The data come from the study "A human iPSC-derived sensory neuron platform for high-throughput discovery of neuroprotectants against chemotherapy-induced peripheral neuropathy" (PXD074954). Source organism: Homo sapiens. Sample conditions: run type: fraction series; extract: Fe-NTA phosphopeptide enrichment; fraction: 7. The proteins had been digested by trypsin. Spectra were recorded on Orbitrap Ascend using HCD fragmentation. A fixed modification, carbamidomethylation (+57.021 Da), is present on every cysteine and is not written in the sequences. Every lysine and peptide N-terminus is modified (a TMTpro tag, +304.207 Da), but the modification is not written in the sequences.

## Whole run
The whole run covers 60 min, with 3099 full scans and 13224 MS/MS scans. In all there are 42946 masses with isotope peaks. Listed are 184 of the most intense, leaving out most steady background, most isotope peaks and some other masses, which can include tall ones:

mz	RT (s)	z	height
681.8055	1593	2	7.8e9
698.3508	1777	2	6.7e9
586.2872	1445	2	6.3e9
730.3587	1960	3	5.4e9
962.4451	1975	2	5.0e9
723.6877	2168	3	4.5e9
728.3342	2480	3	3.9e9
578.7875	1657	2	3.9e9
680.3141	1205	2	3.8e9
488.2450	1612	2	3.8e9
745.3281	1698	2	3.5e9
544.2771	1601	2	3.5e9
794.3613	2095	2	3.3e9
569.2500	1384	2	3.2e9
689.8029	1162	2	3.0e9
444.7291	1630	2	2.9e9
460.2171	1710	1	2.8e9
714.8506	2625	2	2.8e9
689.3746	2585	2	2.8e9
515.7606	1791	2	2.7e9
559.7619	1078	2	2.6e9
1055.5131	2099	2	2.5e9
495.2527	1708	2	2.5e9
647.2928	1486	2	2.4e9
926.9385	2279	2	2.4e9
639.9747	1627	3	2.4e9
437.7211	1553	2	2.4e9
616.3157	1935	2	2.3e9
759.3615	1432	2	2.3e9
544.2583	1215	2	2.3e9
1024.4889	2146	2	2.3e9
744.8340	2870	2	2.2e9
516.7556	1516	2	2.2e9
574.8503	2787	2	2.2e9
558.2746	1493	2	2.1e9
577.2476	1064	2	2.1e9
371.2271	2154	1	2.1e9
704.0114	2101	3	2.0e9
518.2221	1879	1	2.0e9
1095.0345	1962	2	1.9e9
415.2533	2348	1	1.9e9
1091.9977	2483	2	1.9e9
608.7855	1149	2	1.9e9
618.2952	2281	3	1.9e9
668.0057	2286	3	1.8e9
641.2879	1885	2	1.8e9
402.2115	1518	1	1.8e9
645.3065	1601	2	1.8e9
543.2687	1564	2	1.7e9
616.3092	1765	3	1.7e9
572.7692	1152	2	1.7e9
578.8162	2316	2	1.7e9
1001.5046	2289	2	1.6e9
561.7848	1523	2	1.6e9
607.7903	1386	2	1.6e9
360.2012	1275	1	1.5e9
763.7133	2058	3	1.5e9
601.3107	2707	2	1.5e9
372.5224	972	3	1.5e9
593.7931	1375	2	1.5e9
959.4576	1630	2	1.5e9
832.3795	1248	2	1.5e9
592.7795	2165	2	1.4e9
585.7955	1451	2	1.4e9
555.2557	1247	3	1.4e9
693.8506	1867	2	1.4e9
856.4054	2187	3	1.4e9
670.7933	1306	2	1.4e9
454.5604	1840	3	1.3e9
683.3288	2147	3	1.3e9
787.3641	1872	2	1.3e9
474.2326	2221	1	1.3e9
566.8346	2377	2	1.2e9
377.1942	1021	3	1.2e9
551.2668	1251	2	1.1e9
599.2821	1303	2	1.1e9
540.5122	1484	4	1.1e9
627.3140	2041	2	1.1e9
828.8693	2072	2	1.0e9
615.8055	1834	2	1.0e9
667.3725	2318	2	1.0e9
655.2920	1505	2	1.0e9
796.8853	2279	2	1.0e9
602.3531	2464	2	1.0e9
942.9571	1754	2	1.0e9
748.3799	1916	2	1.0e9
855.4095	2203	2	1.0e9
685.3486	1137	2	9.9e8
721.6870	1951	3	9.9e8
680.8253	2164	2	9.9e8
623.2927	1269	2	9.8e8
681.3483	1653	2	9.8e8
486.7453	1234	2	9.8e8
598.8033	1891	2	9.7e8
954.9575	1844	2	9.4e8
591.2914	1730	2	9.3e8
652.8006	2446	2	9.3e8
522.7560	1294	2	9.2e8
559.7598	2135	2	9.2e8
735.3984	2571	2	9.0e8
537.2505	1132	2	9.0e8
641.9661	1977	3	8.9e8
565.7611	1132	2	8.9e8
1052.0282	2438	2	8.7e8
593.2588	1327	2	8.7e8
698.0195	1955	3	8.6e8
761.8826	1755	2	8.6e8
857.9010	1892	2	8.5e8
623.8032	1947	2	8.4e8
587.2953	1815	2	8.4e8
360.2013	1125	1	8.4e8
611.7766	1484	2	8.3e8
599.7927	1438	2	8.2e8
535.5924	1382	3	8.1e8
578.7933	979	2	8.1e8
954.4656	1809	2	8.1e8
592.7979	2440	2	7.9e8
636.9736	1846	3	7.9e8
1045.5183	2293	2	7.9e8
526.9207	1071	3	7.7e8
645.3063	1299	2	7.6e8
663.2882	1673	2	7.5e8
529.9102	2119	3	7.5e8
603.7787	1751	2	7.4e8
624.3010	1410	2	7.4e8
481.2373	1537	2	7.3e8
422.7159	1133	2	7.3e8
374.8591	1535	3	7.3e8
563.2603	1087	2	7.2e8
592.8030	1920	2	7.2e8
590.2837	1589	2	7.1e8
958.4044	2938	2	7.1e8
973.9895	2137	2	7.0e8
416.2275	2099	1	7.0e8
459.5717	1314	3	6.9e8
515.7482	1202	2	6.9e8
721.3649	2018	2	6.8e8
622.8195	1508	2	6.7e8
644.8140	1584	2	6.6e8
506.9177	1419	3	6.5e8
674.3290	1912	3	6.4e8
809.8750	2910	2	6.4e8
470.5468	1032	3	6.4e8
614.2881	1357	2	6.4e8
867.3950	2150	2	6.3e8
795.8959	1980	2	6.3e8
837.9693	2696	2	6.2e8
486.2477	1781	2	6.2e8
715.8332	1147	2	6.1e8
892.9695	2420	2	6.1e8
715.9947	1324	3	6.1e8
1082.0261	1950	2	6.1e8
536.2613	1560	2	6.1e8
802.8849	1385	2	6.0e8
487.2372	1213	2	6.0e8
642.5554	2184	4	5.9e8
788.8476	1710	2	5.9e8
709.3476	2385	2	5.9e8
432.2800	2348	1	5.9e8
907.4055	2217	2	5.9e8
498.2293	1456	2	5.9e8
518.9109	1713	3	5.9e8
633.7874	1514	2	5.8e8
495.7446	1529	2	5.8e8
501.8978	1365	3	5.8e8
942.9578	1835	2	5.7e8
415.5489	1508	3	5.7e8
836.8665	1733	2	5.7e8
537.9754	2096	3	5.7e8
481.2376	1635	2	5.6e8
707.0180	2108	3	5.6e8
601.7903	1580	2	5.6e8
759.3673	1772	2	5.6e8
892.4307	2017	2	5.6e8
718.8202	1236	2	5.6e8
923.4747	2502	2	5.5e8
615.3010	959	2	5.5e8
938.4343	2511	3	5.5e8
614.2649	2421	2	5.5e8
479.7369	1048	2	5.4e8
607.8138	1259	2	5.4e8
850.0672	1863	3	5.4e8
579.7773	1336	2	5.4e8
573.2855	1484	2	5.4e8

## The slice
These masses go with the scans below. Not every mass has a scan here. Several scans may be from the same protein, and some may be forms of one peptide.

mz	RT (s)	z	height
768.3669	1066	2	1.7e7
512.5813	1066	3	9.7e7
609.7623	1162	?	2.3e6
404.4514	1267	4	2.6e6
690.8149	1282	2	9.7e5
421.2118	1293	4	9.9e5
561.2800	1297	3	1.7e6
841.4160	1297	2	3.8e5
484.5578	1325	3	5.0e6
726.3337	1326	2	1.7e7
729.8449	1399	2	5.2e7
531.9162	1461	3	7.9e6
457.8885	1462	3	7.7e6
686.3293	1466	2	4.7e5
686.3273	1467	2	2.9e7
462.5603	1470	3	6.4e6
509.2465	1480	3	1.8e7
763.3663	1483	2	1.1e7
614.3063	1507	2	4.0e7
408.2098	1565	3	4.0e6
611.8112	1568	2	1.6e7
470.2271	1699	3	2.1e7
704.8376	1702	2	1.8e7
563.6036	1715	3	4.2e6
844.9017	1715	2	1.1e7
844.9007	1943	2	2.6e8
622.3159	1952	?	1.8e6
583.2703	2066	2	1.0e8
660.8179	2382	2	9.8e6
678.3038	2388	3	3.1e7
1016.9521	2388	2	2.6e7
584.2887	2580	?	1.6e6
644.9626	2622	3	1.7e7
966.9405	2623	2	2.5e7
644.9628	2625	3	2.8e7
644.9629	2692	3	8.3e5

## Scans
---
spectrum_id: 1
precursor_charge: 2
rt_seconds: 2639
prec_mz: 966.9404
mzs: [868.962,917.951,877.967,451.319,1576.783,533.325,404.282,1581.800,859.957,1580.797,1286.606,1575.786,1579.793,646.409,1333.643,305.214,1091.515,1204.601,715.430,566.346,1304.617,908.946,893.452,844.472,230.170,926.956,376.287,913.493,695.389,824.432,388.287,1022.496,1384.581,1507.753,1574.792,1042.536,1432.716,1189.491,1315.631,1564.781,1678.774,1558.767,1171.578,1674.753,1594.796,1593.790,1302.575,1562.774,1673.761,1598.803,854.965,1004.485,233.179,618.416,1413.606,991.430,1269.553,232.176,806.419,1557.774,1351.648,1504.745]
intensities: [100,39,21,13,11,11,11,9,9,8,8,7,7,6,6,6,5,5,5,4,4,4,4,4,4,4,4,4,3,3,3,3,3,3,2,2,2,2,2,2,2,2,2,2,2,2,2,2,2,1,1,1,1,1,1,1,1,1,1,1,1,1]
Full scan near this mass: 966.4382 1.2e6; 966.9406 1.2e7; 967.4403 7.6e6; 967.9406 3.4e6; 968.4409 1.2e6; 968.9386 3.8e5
Best candidate: VELS[Phospho]ES[Phospho]EEDK
Certainty: 99%
Could also be: none
Ions assigned: 305.214 -> tag ion, 376.287 -> a1, 404.282 -> b1, 451.319 -> y1, 533.325 -> b2, 566.346 -> y2, 618.416 -> a3, 646.409 -> b3, 695.389 -> y3, 715.430 -> b4-H3PO4, 806.419 -> y4-H2O, 824.432 -> y4, 844.472 -> b5-H3PO4, 893.452 -> y5-H3PO4, 917.951 -> precursor-H3PO4 2+, 991.430 -> y5, 1022.496 -> y6-H3PO4, 1189.491 -> y7-H3PO4, 1269.553 -> b8-H3PO4, 1302.575 -> y8-H3PO4, 1384.581 -> b9-H3PO4

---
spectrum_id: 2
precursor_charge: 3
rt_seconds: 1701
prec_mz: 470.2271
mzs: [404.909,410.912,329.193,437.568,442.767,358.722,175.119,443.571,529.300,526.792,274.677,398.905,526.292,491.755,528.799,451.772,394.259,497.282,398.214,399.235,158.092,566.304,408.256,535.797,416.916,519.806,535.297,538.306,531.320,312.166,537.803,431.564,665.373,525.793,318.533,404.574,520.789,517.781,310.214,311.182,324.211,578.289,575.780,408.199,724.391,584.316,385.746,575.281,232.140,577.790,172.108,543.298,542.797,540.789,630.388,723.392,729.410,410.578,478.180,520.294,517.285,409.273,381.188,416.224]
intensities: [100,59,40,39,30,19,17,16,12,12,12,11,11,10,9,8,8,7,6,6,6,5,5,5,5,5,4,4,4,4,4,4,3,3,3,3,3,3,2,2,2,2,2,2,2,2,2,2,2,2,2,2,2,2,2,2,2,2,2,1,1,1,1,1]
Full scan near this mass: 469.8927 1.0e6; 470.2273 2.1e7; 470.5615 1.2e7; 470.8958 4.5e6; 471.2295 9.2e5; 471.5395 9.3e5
Best candidate: SRVS[Phospho]VS[Phospho]PGR
Certainty: 99%
Could also be: none
Ions assigned: 158.092 -> y1-NH3, 175.119 -> y1, 232.140 -> y2, 274.677 -> b2 2+, 311.182 -> y3-H2O, 312.166 -> y3-NH3, 324.211 -> b3 2+, 329.193 -> y3, 358.722 -> b4-H3PO4 2+, 398.214 -> y4-H3PO4, 408.256 -> b5-H3PO4 2+, 437.568 -> precursor-H3PO4 3+, 478.180 -> y4-H2O, 491.755 -> b6-H3PO4 2+, 497.282 -> y5-H3PO4, 531.320 -> b2-NH3, 630.388 -> b3-NH3

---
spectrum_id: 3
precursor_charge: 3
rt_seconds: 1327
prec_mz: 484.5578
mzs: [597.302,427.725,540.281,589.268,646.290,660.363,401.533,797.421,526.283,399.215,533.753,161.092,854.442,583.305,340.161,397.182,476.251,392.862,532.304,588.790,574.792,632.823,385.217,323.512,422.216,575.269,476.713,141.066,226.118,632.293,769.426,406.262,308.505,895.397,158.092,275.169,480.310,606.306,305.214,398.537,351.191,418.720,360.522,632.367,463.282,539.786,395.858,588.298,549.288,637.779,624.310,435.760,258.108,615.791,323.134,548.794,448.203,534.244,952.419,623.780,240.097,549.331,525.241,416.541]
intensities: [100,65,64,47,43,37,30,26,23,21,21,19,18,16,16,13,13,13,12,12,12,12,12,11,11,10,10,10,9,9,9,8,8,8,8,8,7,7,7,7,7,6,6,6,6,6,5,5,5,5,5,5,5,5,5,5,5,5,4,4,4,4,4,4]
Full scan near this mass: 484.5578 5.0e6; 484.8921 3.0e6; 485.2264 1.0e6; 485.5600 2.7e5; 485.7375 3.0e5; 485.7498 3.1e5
Best candidate: TGS[Phospho]QHGPQNAA
Certainty: 99%
Could also be: none
Ions assigned: 161.092 -> y2, 226.118 -> int(PQ), 258.108 -> y3-NH3, 305.214 -> tag ion, 340.161 -> int(PQN), 397.182 -> int(GPQN), 399.215 -> b5-H3PO4 2+, 406.262 -> b1, 427.725 -> b6-H3PO4 2+, 448.203 -> b5 2+, 463.282 -> b2, 476.251 -> b7-H3PO4 2+, 476.713 -> b6 2+, 525.241 -> b7 2+, 532.304 -> b3-H3PO4, 540.281 -> b8-H3PO4 2+, 589.268 -> b8 2+, 597.302 -> b9-H3PO4 2+, 632.823 -> b10-H3PO4 2+, 637.779 -> b9-NH3 2+, 646.290 -> b9 2+, 660.363 -> b4-H3PO4, 797.421 -> b5-H3PO4, 854.442 -> b6-H3PO4, 895.397 -> b5, 952.419 -> b6

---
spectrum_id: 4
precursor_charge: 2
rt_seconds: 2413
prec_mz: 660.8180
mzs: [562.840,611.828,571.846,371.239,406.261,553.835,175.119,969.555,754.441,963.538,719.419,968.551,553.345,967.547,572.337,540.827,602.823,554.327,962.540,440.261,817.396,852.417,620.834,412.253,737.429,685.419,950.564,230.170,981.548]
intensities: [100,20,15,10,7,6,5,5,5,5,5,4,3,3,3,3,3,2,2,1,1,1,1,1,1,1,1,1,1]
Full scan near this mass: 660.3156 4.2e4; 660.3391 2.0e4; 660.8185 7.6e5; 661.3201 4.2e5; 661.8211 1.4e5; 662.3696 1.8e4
Best candidate: TPS[Phospho]IS[Phospho]PVR
Certainty: 70%
Could also be: T[Phospho]PSIS[Phospho]PVR (30%)
Ions assigned (first sequence): 175.119 -> y1, 371.239 -> y3, 406.261 -> b1, 440.261 -> y4-H3PO4, 553.345 -> y5-H3PO4, 572.337 -> b3-H3PO4, 611.828 -> precursor-H3PO4 2+, 685.419 -> b4-H3PO4, 817.396 -> y7-H3PO4, 852.417 -> b5-H3PO4

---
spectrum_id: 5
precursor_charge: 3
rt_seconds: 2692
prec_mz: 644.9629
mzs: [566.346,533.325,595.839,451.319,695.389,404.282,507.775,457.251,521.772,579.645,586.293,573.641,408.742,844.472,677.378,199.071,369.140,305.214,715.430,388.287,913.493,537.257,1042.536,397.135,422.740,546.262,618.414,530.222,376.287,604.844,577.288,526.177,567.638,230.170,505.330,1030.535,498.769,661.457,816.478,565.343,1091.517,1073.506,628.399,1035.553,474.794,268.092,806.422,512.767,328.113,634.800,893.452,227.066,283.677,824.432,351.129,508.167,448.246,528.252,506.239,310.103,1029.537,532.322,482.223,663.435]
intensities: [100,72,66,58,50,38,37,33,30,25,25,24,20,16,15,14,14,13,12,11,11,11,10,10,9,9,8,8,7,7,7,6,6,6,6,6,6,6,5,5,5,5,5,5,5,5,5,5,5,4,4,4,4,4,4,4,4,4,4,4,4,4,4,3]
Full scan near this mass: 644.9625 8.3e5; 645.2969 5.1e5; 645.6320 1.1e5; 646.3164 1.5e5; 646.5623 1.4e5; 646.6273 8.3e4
The same neutral mass as scan 1, in a different charge state. Recurring here: scan 1's b1, b2, y1, y2, y3 and y4.
Best candidate: VELS[Phospho]ES[Phospho]EEDK
Certainty: 99%
Could also be: none
Ions assigned: 283.677 -> y2 2+, 305.214 -> tag ion, 376.287 -> a1, 404.282 -> b1, 451.319 -> y1, 505.330 -> a2, 533.325 -> b2, 566.346 -> y2, 618.414 -> a3, 628.399 -> b3-H2O, 677.378 -> y3-H2O, 695.389 -> y3, 715.430 -> b4-H3PO4, 806.422 -> y4-H2O, 824.432 -> y4, 844.472 -> b5-H3PO4, 893.452 -> y5-H3PO4

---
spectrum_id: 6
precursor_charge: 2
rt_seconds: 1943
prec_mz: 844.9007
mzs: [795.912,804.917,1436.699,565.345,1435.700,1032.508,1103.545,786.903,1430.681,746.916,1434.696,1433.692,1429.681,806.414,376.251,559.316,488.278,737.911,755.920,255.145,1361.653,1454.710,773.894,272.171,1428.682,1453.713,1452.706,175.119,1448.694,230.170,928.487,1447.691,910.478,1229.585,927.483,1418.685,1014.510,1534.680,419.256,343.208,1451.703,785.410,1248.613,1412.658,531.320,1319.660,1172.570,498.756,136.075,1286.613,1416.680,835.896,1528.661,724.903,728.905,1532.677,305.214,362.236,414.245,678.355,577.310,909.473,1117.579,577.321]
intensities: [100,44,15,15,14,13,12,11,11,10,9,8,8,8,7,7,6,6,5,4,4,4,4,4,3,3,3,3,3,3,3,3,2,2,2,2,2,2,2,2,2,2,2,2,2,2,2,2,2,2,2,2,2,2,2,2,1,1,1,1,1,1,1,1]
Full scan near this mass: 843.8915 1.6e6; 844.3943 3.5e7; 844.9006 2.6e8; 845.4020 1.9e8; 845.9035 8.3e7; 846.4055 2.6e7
Best candidate: GGS[Phospho]APEGATYAAPR
Certainty: 99%
Could also be: none
Ions assigned: 136.075 -> imm(Y), 175.119 -> y1, 255.145 -> y2-NH3, 272.171 -> y2, 305.214 -> tag ion, 343.208 -> y3, 362.236 -> b1, 414.245 -> y4, 419.256 -> b2, 488.278 -> b3-H3PO4, 559.316 -> b4-H3PO4, 577.310 -> y5, 678.355 -> y6, 785.410 -> b6-H3PO4, 795.912 -> precursor-H3PO4 2+, 806.414 -> y8, 835.896 -> precursor-H2O 2+, 1014.510 -> b9-H3PO4, 1032.508 -> y10, 1103.545 -> y11, 1172.570 -> y12-H3PO4, 1229.585 -> y13-H3PO4, 1248.613 -> b11-H3PO4, 1319.660 -> b12-H3PO4

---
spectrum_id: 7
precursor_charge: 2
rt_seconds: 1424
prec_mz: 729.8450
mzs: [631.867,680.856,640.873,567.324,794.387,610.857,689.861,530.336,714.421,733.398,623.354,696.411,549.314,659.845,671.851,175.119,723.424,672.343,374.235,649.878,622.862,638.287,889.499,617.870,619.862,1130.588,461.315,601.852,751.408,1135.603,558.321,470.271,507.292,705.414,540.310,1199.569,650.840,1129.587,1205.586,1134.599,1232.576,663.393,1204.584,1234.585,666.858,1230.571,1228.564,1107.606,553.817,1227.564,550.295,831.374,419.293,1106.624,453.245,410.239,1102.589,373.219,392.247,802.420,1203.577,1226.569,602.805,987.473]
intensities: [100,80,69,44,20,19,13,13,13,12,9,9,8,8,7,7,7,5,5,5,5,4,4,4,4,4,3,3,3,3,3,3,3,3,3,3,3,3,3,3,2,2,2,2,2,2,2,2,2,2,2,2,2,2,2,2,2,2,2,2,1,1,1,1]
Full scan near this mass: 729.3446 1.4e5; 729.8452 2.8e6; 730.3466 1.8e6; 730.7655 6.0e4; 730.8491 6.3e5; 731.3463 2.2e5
Best candidate: RS[Phospho]PS[Phospho]PPPTR
Certainty: 99%
Could also be: none
Ions assigned: 175.119 -> y1, 373.219 -> y3, 453.245 -> y4-NH3, 461.315 -> b1, 470.271 -> y4, 530.336 -> b2-H3PO4, 549.314 -> y5-H2O, 550.295 -> y5-NH3, 567.324 -> y5, 680.856 -> precursor-H3PO4 2+, 733.398 -> y7-H3PO4, 794.387 -> b4-H3PO4, 831.374 -> y7

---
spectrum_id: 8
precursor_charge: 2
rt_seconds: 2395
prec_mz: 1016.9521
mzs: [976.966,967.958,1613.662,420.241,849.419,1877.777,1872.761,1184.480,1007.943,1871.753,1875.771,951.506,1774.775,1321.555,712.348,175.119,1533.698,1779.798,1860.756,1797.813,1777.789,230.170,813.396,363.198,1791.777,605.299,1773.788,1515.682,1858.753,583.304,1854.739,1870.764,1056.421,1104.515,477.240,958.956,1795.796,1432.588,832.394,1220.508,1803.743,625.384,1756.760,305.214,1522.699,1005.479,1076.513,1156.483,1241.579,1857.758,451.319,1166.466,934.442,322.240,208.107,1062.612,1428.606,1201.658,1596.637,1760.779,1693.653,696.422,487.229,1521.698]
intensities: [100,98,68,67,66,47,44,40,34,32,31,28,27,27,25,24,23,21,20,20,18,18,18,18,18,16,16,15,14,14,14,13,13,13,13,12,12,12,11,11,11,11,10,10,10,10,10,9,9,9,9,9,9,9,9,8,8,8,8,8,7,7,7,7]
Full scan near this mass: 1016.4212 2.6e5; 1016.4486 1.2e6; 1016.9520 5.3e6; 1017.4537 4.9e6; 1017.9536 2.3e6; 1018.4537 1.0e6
Best candidate: DYETY[Phospho]QPFQNSTR
Certainty: 99%
Could also be: none
Ions assigned: 175.119 -> y1, 305.214 -> tag ion, 363.198 -> y3, 420.241 -> b1, 477.240 -> y4, 487.229 -> int(PFQN), 583.304 -> b2, 605.299 -> y5, 712.348 -> b3, 813.396 -> b4, 832.394 -> y7-NH3, 849.419 -> y7, 967.958 -> precursor-H3PO4 2+, 1007.943 -> precursor-H2O 2+, 1056.421 -> b5, 1156.483 -> a6, 1166.466 -> b6-H2O, 1184.480 -> b6, 1220.508 -> y9, 1321.555 -> y10, 1428.606 -> b8, 1432.588 -> y11-H2O, 1596.637 -> y12-NH3, 1613.662 -> y12

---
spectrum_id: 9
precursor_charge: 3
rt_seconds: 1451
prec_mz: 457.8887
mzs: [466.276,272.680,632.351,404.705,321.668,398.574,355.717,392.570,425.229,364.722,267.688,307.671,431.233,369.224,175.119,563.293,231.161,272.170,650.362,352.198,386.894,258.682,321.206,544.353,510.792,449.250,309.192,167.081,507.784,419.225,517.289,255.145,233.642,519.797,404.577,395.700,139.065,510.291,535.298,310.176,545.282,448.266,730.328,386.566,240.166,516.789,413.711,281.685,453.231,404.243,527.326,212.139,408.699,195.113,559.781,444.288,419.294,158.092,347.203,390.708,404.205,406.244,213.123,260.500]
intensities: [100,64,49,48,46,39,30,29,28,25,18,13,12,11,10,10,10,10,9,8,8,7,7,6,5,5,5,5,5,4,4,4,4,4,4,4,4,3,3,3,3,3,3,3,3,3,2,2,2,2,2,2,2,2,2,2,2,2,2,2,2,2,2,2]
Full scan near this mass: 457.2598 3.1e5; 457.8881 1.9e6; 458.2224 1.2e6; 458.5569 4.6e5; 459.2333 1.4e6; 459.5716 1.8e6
Best candidate: RT[Phospho]PS[Phospho]PPPR
Certainty: 99%
Could also be: none
Ions assigned: 158.092 -> y1-NH3, 175.119 -> y1, 195.113 -> int(PP), 231.161 -> b1 2+, 233.642 -> y4 2+, 255.145 -> y2-NH3, 272.170 -> y2, 272.680 -> b2-H3PO4 2+, 321.206 -> b3-H3PO4 2+, 321.668 -> b2 2+, 352.198 -> y3-NH3, 369.224 -> y3, 404.705 -> b4-H3PO4 2+, 425.229 -> precursor-H3PO4 3+, 448.266 -> y4-H2O, 449.250 -> y4-NH3, 453.231 -> b5-H3PO4 2+, 466.276 -> y4, 535.298 -> y5-H3PO4, 544.353 -> b2-H3PO4, 632.351 -> y6-H3PO4, 730.328 -> y6

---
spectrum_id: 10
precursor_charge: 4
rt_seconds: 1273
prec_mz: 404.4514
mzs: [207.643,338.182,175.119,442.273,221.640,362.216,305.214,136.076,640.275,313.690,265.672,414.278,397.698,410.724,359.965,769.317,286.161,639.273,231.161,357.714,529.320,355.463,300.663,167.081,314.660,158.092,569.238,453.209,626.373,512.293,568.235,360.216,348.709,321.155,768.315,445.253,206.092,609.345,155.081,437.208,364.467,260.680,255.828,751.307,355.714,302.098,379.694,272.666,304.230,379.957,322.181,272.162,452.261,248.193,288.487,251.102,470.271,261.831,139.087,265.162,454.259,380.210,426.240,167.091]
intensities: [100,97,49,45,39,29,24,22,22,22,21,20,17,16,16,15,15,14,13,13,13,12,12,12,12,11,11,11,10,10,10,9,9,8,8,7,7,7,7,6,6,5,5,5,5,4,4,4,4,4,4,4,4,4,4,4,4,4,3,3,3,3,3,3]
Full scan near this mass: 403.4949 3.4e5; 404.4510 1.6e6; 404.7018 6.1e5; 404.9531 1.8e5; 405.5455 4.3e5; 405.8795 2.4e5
Relative to scan 7, the neutral mass is about 156.10 Da heavier. Recurring here: scan 7's y1. Shifted by that mass: that scan's y3 to 529.320 (y4 here), y4 to 626.373 (y5 here).
Best candidate: RS[Phospho]PS[Phospho]PPPTRR
Certainty: 99%
Could also be: none
Ions assigned: 158.092 -> y1-NH3, 175.119 -> y1, 231.161 -> b1 2+, 265.162 -> y4 2+, 265.672 -> b2-H3PO4 2+, 305.214 -> tag ion, 313.690 -> y5 2+, 314.660 -> b2 2+, 362.216 -> y6 2+, 379.957 -> precursor-H3PO4 4+, 380.210 -> precursor-H3PO4 4+ M+1, 397.698 -> b4-H3PO4 2+, 445.253 -> y8-H3PO4 2+, 452.261 -> int(PPTR), 512.293 -> y4-NH3, 529.320 -> y4, 609.345 -> y5-NH3, 626.373 -> y5

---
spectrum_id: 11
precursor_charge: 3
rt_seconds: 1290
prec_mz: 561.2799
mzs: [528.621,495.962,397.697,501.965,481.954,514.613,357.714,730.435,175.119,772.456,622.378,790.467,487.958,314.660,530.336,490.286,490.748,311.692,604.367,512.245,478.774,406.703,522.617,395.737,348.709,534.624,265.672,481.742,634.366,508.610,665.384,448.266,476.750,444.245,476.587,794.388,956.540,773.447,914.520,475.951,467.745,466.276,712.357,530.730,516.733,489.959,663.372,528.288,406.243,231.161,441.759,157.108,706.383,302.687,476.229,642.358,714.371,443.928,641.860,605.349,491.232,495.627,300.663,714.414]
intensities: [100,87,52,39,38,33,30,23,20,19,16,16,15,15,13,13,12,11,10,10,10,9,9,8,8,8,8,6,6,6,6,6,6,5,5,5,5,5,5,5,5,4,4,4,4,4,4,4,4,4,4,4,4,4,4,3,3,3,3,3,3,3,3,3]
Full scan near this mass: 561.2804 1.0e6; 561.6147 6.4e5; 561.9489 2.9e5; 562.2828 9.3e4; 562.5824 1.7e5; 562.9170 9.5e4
Best candidate: RS[Phospho]PS[Phospho]PAPPPRR
Certainty: 99%
Could also be: none
Ions assigned: 157.108 -> y1-H2O, 175.119 -> y1, 231.161 -> b1 2+, 265.672 -> b2-H3PO4 2+, 311.692 -> y5 2+, 314.660 -> b2 2+, 395.737 -> y7 2+, 397.697 -> b4-H3PO4 2+, 448.266 -> int(PPPR), 478.774 -> y9-H3PO4 2+, 481.742 -> b6-H3PO4 2+, 528.621 -> precursor-H3PO4 3+, 530.336 -> b2-H3PO4, 530.730 -> b6 2+, 605.349 -> y5-NH3, 622.378 -> y5, 773.447 -> y7-NH3, 790.467 -> y7, 794.388 -> b4-H3PO4, 956.540 -> y9-H3PO4

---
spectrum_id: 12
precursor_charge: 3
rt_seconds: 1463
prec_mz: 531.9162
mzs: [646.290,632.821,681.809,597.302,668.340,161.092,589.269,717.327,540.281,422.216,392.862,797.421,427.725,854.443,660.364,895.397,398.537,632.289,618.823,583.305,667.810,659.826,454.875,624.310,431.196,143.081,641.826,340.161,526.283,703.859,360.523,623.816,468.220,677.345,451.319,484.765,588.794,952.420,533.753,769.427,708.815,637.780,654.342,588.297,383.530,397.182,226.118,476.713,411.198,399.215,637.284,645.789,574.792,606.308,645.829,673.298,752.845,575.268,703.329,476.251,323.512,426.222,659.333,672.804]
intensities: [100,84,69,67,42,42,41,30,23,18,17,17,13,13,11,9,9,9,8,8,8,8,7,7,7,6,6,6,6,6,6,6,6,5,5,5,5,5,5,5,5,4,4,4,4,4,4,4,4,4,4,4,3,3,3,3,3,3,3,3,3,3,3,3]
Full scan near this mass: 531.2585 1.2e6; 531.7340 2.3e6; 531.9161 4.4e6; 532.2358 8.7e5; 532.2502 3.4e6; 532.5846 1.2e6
Relative to scan 3, the neutral mass is about 142.08 Da heavier. The peaks in common include that scan's b5, b6, b6 2+, b8 2+, b9 2+ and y2.
Best candidate: TGS[Phospho]QHGPQNAAAA
Certainty: 60%
Could also be: T[Phospho]GSQHGPQNAAAA (40%)
Ions assigned (first sequence): 143.081 -> y2-H2O, 161.092 -> y2, 226.118 -> int(PQ), 340.161 -> int(PQN), 397.182 -> int(GPQN), 399.215 -> b5-H3PO4 2+, 411.198 -> int(PQNA), 427.725 -> b6-H3PO4 2+, 476.251 -> b7-H3PO4 2+, 476.713 -> b6 2+, 540.281 -> b8-H3PO4 2+, 589.269 -> b8 2+, 597.302 -> b9-H3PO4 2+, 632.821 -> b10-H3PO4 2+, 637.284 -> b9-H2O 2+, 637.780 -> b9-NH3 2+, 646.290 -> b9 2+, 660.364 -> b4-H3PO4, 668.340 -> b11-H3PO4 2+, 672.804 -> b10-H2O 2+, 673.298 -> b10-NH3 2+, 681.809 -> b10 2+, 703.859 -> b12-H3PO4 2+, 708.815 -> b11-NH3 2+, 717.327 -> b11 2+, 752.845 -> b12 2+, 797.421 -> b5-H3PO4, 854.443 -> b6-H3PO4, 895.397 -> b5, 952.420 -> b6

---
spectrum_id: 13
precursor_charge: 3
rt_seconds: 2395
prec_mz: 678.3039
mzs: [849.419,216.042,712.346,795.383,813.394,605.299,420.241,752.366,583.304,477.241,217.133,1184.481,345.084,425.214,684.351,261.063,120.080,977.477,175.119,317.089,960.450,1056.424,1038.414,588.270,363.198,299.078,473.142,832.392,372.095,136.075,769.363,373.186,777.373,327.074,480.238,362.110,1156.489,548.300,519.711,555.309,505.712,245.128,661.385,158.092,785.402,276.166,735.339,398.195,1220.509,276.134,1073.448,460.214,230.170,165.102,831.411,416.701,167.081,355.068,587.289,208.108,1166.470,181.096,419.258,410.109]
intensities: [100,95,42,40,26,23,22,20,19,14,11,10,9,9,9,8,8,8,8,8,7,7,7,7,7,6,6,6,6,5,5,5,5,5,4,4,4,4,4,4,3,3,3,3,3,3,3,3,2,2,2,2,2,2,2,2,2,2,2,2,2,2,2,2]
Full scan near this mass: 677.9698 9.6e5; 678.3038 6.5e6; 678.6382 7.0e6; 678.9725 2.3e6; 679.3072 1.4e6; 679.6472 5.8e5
The same neutral mass as scan 8, in a different charge state and at about the same time. The peaks in common include scan 8's b5, b6, y1, y3, y4, y5, y7 and y9.
Best candidate: DYETY[Phospho]QPFQNSTR
Certainty: 98%
Could also be: none
Ions assigned: 120.080 -> imm(F), 136.075 -> imm(Y), 158.092 -> y1-NH3, 175.119 -> y1, 216.042 -> imm(Y(ph)), 217.133 -> int(PF-CO), 245.128 -> int(PF), 276.134 -> int(FQ), 276.166 -> y2, 317.089 -> int(TY[Phospho]-CO), 327.074 -> int(TY[Phospho]-H2O), 345.084 -> int(TY[Phospho]), 363.198 -> y3, 372.095 -> int(Y[Phospho]Q), 373.186 -> int(QPF), 416.701 -> y7-NH3 2+, 420.241 -> b1, 425.214 -> y7 2+, 460.214 -> y4-NH3, 473.142 -> int(TY[Phospho]Q), 477.241 -> y4, 480.238 -> y8-H2O 2+, 555.309 -> a2, 583.304 -> b2, 587.289 -> y5-H2O, 588.270 -> y5-NH3, 605.299 -> y5, 684.351 -> a3, 712.346 -> b3, 735.339 -> y6-NH3, 752.366 -> y6, 785.402 -> a4, 795.383 -> b4-H2O, 813.394 -> b4, 831.411 -> y7-H2O, 832.392 -> y7-NH3, 849.419 -> y7, 960.450 -> y8-NH3, 977.477 -> y8, 1038.414 -> b5-H2O, 1056.424 -> b5, 1156.489 -> a6, 1166.470 -> b6-H2O, 1184.481 -> b6, 1220.509 -> y9

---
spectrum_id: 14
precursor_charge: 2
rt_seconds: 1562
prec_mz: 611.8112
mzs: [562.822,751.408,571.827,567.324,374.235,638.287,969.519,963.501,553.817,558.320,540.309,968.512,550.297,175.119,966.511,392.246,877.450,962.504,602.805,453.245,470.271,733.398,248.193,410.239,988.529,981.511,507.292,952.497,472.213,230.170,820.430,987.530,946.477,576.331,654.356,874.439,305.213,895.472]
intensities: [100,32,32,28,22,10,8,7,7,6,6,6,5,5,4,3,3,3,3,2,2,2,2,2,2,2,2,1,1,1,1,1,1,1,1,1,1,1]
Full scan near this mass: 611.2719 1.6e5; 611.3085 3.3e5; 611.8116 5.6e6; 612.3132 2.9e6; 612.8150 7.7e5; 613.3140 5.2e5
Compared with scan 7, the neutral mass is about 236.07 Da lighter. The peaks in common include that scan's y1, y4 and y5.
Best candidate: S[Phospho]PSPPPTR
Certainty: 99%
Could also be: none
Ions assigned: 175.119 -> y1, 305.213 -> tag ion, 453.245 -> y4-NH3, 470.271 -> y4, 472.213 -> b1, 550.297 -> y5-NH3, 558.320 -> b3-H3PO4, 562.822 -> precursor-H3PO4 2+, 567.324 -> y5, 602.805 -> precursor-H2O 2+, 638.287 -> b3-H2O, 654.356 -> y6, 733.398 -> y7-H2O, 751.408 -> y7

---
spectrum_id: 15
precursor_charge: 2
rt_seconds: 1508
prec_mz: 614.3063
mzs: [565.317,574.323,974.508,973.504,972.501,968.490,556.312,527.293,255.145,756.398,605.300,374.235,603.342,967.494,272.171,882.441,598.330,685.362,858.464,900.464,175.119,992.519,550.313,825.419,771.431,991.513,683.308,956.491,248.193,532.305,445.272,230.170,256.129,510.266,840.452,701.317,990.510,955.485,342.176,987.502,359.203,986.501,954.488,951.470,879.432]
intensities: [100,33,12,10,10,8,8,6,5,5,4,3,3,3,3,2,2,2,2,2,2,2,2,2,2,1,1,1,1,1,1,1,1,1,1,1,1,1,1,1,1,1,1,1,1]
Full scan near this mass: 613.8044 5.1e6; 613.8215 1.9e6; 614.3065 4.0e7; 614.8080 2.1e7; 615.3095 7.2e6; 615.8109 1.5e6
Best candidate: S[Phospho]ASAPASPR
Certainty: 99%
Could also be: none
Ions assigned: 175.119 -> y1, 255.145 -> y2-NH3, 256.129 -> int(SAP), 272.171 -> y2, 342.176 -> y3-NH3, 359.203 -> y3, 445.272 -> b2-H3PO4, 510.266 -> y5-NH3, 527.293 -> y5, 532.305 -> b3-H3PO4, 565.317 -> precursor-H3PO4 2+, 598.330 -> y6, 603.342 -> b4-H3PO4, 605.300 -> precursor-H2O 2+, 683.308 -> b4-H2O, 685.362 -> y7, 701.317 -> b4, 756.398 -> y8, 771.431 -> b6-H3PO4, 858.464 -> b7-H3PO4

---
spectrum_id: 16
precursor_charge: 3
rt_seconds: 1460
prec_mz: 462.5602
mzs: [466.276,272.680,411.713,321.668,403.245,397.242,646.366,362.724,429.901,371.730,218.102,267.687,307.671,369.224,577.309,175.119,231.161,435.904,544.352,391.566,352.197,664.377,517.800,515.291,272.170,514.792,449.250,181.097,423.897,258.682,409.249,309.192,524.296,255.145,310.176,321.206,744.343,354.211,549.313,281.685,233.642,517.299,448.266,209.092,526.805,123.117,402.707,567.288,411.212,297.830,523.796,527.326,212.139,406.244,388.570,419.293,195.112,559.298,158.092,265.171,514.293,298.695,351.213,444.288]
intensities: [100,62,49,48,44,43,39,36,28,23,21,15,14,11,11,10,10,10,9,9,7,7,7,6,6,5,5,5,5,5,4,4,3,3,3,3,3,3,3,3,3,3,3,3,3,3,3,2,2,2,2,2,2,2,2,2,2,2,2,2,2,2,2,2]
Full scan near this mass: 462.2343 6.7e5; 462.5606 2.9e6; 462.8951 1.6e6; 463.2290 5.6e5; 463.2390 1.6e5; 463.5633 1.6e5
Best candidate: RT[Phospho]PT[Phospho]PPPR
Certainty: 99%
Could also be: none
Ions assigned: 158.092 -> y1-NH3, 175.119 -> y1, 195.112 -> int(PP), 231.161 -> b1 2+, 233.642 -> y4 2+, 255.145 -> y2-NH3, 272.170 -> y2, 272.680 -> b2-H3PO4 2+, 321.206 -> b3-H3PO4 2+, 321.668 -> b2 2+, 351.213 -> y3-H2O, 352.197 -> y3-NH3, 369.224 -> y3, 411.713 -> b4-H3PO4 2+, 429.901 -> precursor-H3PO4 3+, 448.266 -> y4-H2O, 449.250 -> y4-NH3, 466.276 -> y4, 544.352 -> b2-H3PO4, 549.313 -> y5-H3PO4, 646.366 -> y6-H3PO4, 744.343 -> y6

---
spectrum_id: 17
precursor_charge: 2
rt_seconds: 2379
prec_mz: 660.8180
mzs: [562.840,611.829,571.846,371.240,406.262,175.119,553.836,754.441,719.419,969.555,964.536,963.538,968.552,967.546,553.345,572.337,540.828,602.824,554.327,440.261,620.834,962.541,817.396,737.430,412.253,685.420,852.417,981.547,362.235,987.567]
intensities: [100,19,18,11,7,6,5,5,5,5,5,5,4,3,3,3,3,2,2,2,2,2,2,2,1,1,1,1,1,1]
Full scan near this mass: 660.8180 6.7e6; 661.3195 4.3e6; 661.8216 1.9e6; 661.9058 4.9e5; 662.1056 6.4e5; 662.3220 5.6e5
Best candidate: TPS[Phospho]IS[Phospho]PVR
Certainty: 65%
Could also be: T[Phospho]PSIS[Phospho]PVR (30%)
Ions assigned (first sequence): 175.119 -> y1, 371.240 -> y3, 406.262 -> b1, 440.261 -> y4-H3PO4, 553.345 -> y5-H3PO4, 572.337 -> b3-H3PO4, 611.829 -> precursor-H3PO4 2+, 685.420 -> b4-H3PO4, 817.396 -> y7-H3PO4, 852.417 -> b5-H3PO4

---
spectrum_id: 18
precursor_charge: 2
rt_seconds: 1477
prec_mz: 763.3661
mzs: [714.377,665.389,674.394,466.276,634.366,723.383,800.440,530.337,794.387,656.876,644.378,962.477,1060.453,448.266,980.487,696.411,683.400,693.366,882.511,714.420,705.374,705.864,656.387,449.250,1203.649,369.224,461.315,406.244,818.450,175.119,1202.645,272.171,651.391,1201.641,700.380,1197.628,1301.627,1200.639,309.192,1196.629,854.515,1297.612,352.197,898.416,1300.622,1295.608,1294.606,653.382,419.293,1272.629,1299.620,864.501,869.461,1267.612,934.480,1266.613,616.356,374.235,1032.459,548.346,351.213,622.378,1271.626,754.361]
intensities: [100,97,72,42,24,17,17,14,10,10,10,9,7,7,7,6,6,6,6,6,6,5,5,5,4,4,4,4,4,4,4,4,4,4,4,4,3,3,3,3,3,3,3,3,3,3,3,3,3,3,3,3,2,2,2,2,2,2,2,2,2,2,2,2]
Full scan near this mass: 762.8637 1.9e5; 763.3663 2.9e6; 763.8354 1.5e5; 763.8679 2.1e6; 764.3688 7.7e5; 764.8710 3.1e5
Relative to scan 11, the neutral mass is about 156.10 Da lighter. Shared peaks include scan 11's y1. Shifted by that mass: that scan's y5 to 466.276 (y4 here), y7 to 634.366 (y6 here).
Best candidate: RS[Phospho]PS[Phospho]PAPPPR
Certainty: 99%
Could also be: none
Ions assigned: 175.119 -> y1, 272.171 -> y2, 351.213 -> y3-H2O, 352.197 -> y3-NH3, 369.224 -> y3, 448.266 -> y4-H2O, 449.250 -> y4-NH3, 461.315 -> b1, 466.276 -> y4, 530.337 -> b2-H3PO4, 634.366 -> y6, 714.377 -> precursor-H3PO4 2+, 754.361 -> precursor-H2O 2+, 794.387 -> b4-H3PO4, 800.440 -> y8-H3PO4, 898.416 -> y8, 962.477 -> b6-H3PO4, 1032.459 -> a6, 1060.453 -> b6

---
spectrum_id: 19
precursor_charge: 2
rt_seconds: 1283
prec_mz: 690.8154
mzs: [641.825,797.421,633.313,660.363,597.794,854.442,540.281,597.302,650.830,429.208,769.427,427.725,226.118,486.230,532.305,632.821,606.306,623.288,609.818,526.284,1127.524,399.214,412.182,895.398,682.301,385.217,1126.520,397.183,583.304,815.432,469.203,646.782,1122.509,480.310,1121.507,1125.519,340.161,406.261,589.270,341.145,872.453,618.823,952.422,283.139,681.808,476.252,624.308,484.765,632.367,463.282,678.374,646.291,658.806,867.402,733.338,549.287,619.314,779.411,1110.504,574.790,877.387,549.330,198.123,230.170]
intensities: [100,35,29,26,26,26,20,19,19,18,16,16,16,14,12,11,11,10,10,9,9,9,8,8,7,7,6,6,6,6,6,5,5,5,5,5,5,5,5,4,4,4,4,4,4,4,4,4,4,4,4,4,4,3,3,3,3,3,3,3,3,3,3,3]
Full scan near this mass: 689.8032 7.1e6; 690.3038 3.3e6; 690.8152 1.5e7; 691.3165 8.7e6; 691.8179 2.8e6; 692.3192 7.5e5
Relative to scan 3, this peptide measures about 71.04 Da lighter. Shared peaks include that scan's b1, b2, b5, b6, b8 2+ and b9 2+.
Best candidate: TGS[Phospho]QHGPQNA
Certainty: 99%
Could also be: none
Ions assigned: 198.123 -> int(PQ-CO), 226.118 -> int(PQ), 283.139 -> int(GPQ), 340.161 -> int(PQN), 397.183 -> int(GPQN), 399.214 -> b5-H3PO4 2+, 406.261 -> b1, 412.182 -> y4-NH3, 427.725 -> b6-H3PO4 2+, 429.208 -> y4, 463.282 -> b2, 469.203 -> y5-NH3, 476.252 -> b7-H3PO4 2+, 486.230 -> y5, 532.305 -> b3-H3PO4, 540.281 -> b8-H3PO4 2+, 589.270 -> b8 2+, 597.302 -> b9-H3PO4 2+, 623.288 -> y6, 641.825 -> precursor-H3PO4 2+, 646.291 -> b9 2+, 660.363 -> b4-H3PO4, 681.808 -> precursor-H2O 2+, 682.301 -> precursor-NH3 2+, 797.421 -> b5-H3PO4, 854.442 -> b6-H3PO4, 867.402 -> a5, 877.387 -> b5-H2O, 895.398 -> b5, 952.422 -> b6

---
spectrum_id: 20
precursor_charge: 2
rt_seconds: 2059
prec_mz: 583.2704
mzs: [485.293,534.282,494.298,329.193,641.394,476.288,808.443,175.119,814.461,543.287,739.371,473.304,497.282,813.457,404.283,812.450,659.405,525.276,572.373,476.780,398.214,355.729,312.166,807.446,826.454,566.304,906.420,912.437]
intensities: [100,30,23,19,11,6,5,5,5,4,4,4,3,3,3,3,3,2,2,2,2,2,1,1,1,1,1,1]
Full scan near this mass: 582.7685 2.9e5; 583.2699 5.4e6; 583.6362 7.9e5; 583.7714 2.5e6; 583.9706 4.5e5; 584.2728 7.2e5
Best candidate: VS[Phospho]VS[Phospho]PGR
Certainty: 99%
Could also be: none
Ions assigned: 175.119 -> y1, 312.166 -> y3-NH3, 329.193 -> y3, 398.214 -> y4-H3PO4, 404.283 -> b1, 473.304 -> b2-H3PO4, 497.282 -> y5-H3PO4, 534.282 -> precursor-H3PO4 2+, 543.287 -> a2, 572.373 -> b3-H3PO4, 739.371 -> b4-H3PO4

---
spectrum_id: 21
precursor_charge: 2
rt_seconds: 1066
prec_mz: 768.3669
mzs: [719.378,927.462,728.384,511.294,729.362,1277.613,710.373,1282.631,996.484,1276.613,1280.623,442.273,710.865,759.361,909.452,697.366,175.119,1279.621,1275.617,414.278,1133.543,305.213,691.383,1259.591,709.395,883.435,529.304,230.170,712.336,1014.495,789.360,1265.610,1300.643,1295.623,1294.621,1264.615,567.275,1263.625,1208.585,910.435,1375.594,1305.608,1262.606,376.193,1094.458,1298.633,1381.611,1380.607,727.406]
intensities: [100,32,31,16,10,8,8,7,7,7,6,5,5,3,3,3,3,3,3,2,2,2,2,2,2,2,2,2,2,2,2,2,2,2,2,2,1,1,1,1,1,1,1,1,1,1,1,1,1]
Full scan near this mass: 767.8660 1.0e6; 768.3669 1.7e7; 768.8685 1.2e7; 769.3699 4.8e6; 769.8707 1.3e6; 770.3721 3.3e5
Best candidate: HS[Phospho]PTPQQSNR
Certainty: 99%
Could also be: none
Ions assigned: 175.119 -> y1, 305.213 -> tag ion, 376.193 -> y3, 414.278 -> a1, 442.273 -> b1, 511.294 -> b2-H3PO4, 709.395 -> b4-H3PO4, 712.336 -> y6-NH3, 719.378 -> precursor-H3PO4 2+, 729.362 -> y6, 759.361 -> precursor-H2O 2+, 789.360 -> b4-H2O, 909.452 -> y8-H2O, 910.435 -> y8-NH3, 927.462 -> y8, 996.484 -> y9-H3PO4, 1094.458 -> y9

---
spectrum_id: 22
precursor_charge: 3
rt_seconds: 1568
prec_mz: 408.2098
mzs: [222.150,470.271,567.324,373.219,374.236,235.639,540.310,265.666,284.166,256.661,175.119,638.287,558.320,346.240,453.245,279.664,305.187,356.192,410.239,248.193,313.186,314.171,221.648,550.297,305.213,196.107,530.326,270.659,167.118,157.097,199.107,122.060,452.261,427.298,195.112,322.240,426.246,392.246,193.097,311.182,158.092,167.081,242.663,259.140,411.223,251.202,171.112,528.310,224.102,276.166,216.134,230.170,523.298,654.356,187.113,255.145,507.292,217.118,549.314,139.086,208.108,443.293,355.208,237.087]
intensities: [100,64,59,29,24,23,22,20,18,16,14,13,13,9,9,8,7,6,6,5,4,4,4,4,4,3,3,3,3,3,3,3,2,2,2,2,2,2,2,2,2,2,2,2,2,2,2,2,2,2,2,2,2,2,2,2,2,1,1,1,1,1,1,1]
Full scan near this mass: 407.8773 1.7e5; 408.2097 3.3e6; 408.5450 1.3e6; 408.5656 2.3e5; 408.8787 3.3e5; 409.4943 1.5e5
Same neutral mass as scan 14, in a different charge state and at about the same time. Shared peaks include scan 14's y1, y4, y5 and y6.
Best candidate: S[Phospho]PSPPPTR
Certainty: 90%
Could also be: SPS[Phospho]PPPTR (10%)
Ions assigned (first sequence): 158.092 -> y1-NH3, 167.118 -> int(PP-CO), 171.112 -> int(PT-CO), 175.119 -> y1, 187.113 -> y3 2+, 195.112 -> int(PP), 199.107 -> int(PT), 235.639 -> y4 2+, 259.140 -> y2-NH3, 276.166 -> y2, 284.166 -> y5 2+, 305.213 -> tag ion, 355.208 -> y3-H2O, 356.192 -> y3-NH3, 373.219 -> y3, 452.261 -> y4-H2O, 453.245 -> y4-NH3, 470.271 -> y4, 549.314 -> y5-H2O, 550.297 -> y5-NH3, 558.320 -> b3-H3PO4, 567.324 -> y5, 638.287 -> b3-H2O, 654.356 -> y6

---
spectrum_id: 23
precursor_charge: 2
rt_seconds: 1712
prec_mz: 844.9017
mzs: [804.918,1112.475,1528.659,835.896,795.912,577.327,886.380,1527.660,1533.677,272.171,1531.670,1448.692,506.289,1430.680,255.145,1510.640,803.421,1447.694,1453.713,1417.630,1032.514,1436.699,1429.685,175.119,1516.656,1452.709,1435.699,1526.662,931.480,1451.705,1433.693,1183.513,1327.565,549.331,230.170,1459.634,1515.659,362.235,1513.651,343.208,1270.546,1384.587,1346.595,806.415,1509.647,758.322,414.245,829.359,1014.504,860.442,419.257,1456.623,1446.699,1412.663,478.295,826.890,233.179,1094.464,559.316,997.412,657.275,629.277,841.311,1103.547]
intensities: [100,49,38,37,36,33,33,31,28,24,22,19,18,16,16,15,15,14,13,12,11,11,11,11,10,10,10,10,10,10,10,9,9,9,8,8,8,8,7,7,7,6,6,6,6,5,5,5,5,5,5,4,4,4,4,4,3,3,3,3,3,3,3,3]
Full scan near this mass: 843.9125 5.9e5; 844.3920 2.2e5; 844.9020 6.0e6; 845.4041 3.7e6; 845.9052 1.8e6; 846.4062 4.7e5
The same precursor as scan 6, but 4 min earlier. A modification may sit on another residue here, which would move the fragments between the two sites. The peaks in common include scan 6's b1, b2, y1, y2, y3 and y4.
Best candidate: GGSAPEGATY[Phospho]AAPR
Certainty: 99%
Could also be: none
Ions assigned: 175.119 -> y1, 255.145 -> y2-NH3, 272.171 -> y2, 343.208 -> y3, 362.235 -> b1, 414.245 -> y4, 419.257 -> b2, 478.295 -> a3, 506.289 -> b3, 549.331 -> a4, 559.316 -> b4-H2O, 577.327 -> b4, 657.275 -> y5, 758.322 -> y6, 795.912 -> precursor-H3PO4 2+, 803.421 -> b6, 829.359 -> y7, 835.896 -> precursor-H2O 2+, 860.442 -> b7, 886.380 -> y8, 931.480 -> b8, 997.412 -> y9-H2O, 1094.464 -> y10-H2O, 1112.475 -> y10, 1183.513 -> y11, 1270.546 -> y12, 1327.565 -> y13, 1346.595 -> b11, 1417.630 -> b12

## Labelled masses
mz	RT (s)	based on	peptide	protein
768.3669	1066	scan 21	HS[Phospho]PTPQQSNR	SRRM1
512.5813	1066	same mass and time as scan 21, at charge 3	HS[Phospho]PTPQQSNR	SRRM1
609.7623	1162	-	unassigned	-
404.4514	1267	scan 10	RS[Phospho]PS[Phospho]PPPTRR	SRRM1
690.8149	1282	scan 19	TGS[Phospho]QHGPQNA	CTNND2
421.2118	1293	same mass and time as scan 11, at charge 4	RS[Phospho]PS[Phospho]PAPPPRR	SRRM1
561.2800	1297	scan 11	RS[Phospho]PS[Phospho]PAPPPRR	SRRM1
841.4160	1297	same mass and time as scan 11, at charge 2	RS[Phospho]PS[Phospho]PAPPPRR	SRRM1
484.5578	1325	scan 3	TGS[Phospho]QHGPQNAA	CTNND2
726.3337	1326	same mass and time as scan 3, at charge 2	TGS[Phospho]QHGPQNAA	CTNND2
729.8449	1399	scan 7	RS[Phospho]PS[Phospho]PPPTR	SRRM1
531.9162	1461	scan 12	TGS[Phospho]QHGPQNAAAA (site uncertain)	CTNND2
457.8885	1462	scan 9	RT[Phospho]PS[Phospho]PPPR	SRRM1
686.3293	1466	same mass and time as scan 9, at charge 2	RT[Phospho]PS[Phospho]PPPR	SRRM1
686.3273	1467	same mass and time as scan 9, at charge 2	RT[Phospho]PS[Phospho]PPPR	SRRM1
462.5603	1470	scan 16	RT[Phospho]PT[Phospho]PPPR	SRRM1
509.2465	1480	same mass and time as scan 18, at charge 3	RS[Phospho]PS[Phospho]PAPPPR	SRRM1
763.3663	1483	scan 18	RS[Phospho]PS[Phospho]PAPPPR	SRRM1
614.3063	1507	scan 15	S[Phospho]ASAPASPR	CTNND2
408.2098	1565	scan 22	S[Phospho]PSPPPTR (site uncertain)	SRRM1
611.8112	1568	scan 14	S[Phospho]PSPPPTR	SRRM1
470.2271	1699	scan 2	SRVS[Phospho]VS[Phospho]PGR	SRRM1
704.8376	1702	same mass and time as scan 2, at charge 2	SRVS[Phospho]VS[Phospho]PGR	SRRM1
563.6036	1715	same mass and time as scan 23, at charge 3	GGSAPEGATY[Phospho]AAPR	CTNND2
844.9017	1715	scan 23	GGSAPEGATY[Phospho]AAPR	CTNND2
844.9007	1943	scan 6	GGS[Phospho]APEGATYAAPR	CTNND2
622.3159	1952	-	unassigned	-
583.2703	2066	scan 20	VS[Phospho]VS[Phospho]PGR	SRRM1
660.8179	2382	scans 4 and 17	TPS[Phospho]IS[Phospho]PVR (site uncertain)	CTNND2
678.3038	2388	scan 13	DYETY[Phospho]QPFQNSTR	CTNND2
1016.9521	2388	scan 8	DYETY[Phospho]QPFQNSTR	CTNND2
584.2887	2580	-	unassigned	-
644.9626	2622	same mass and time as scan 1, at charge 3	VELS[Phospho]ES[Phospho]EEDK	SRRM1
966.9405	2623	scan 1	VELS[Phospho]ES[Phospho]EEDK	SRRM1
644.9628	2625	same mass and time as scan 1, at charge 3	VELS[Phospho]ES[Phospho]EEDK	SRRM1
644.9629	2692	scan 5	VELS[Phospho]ES[Phospho]EEDK	SRRM1

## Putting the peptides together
- Scans 1, 2, 5, 7, 9, 10, 11, 14, 16, 18, 20, 21 and 22: 11 peptides of Serine/arginine repetitive matrix protein 1 (SRRM1, Q8IYB3). These scans cover residues 413-422, 426-434, 460-469, 548-557, 559-569, 571-578 and 580-587 of its 904 residues.
- Scans 3, 4, 6, 8, 12, 13, 15, 17, 19 and 23: 7 peptides of Catenin delta-2 (CTNND2, Q9UQB3). These scans cover residues 283-296, 472-484, 1056-1063, 1070-1078 and 1153-1165 of its 1225 residues.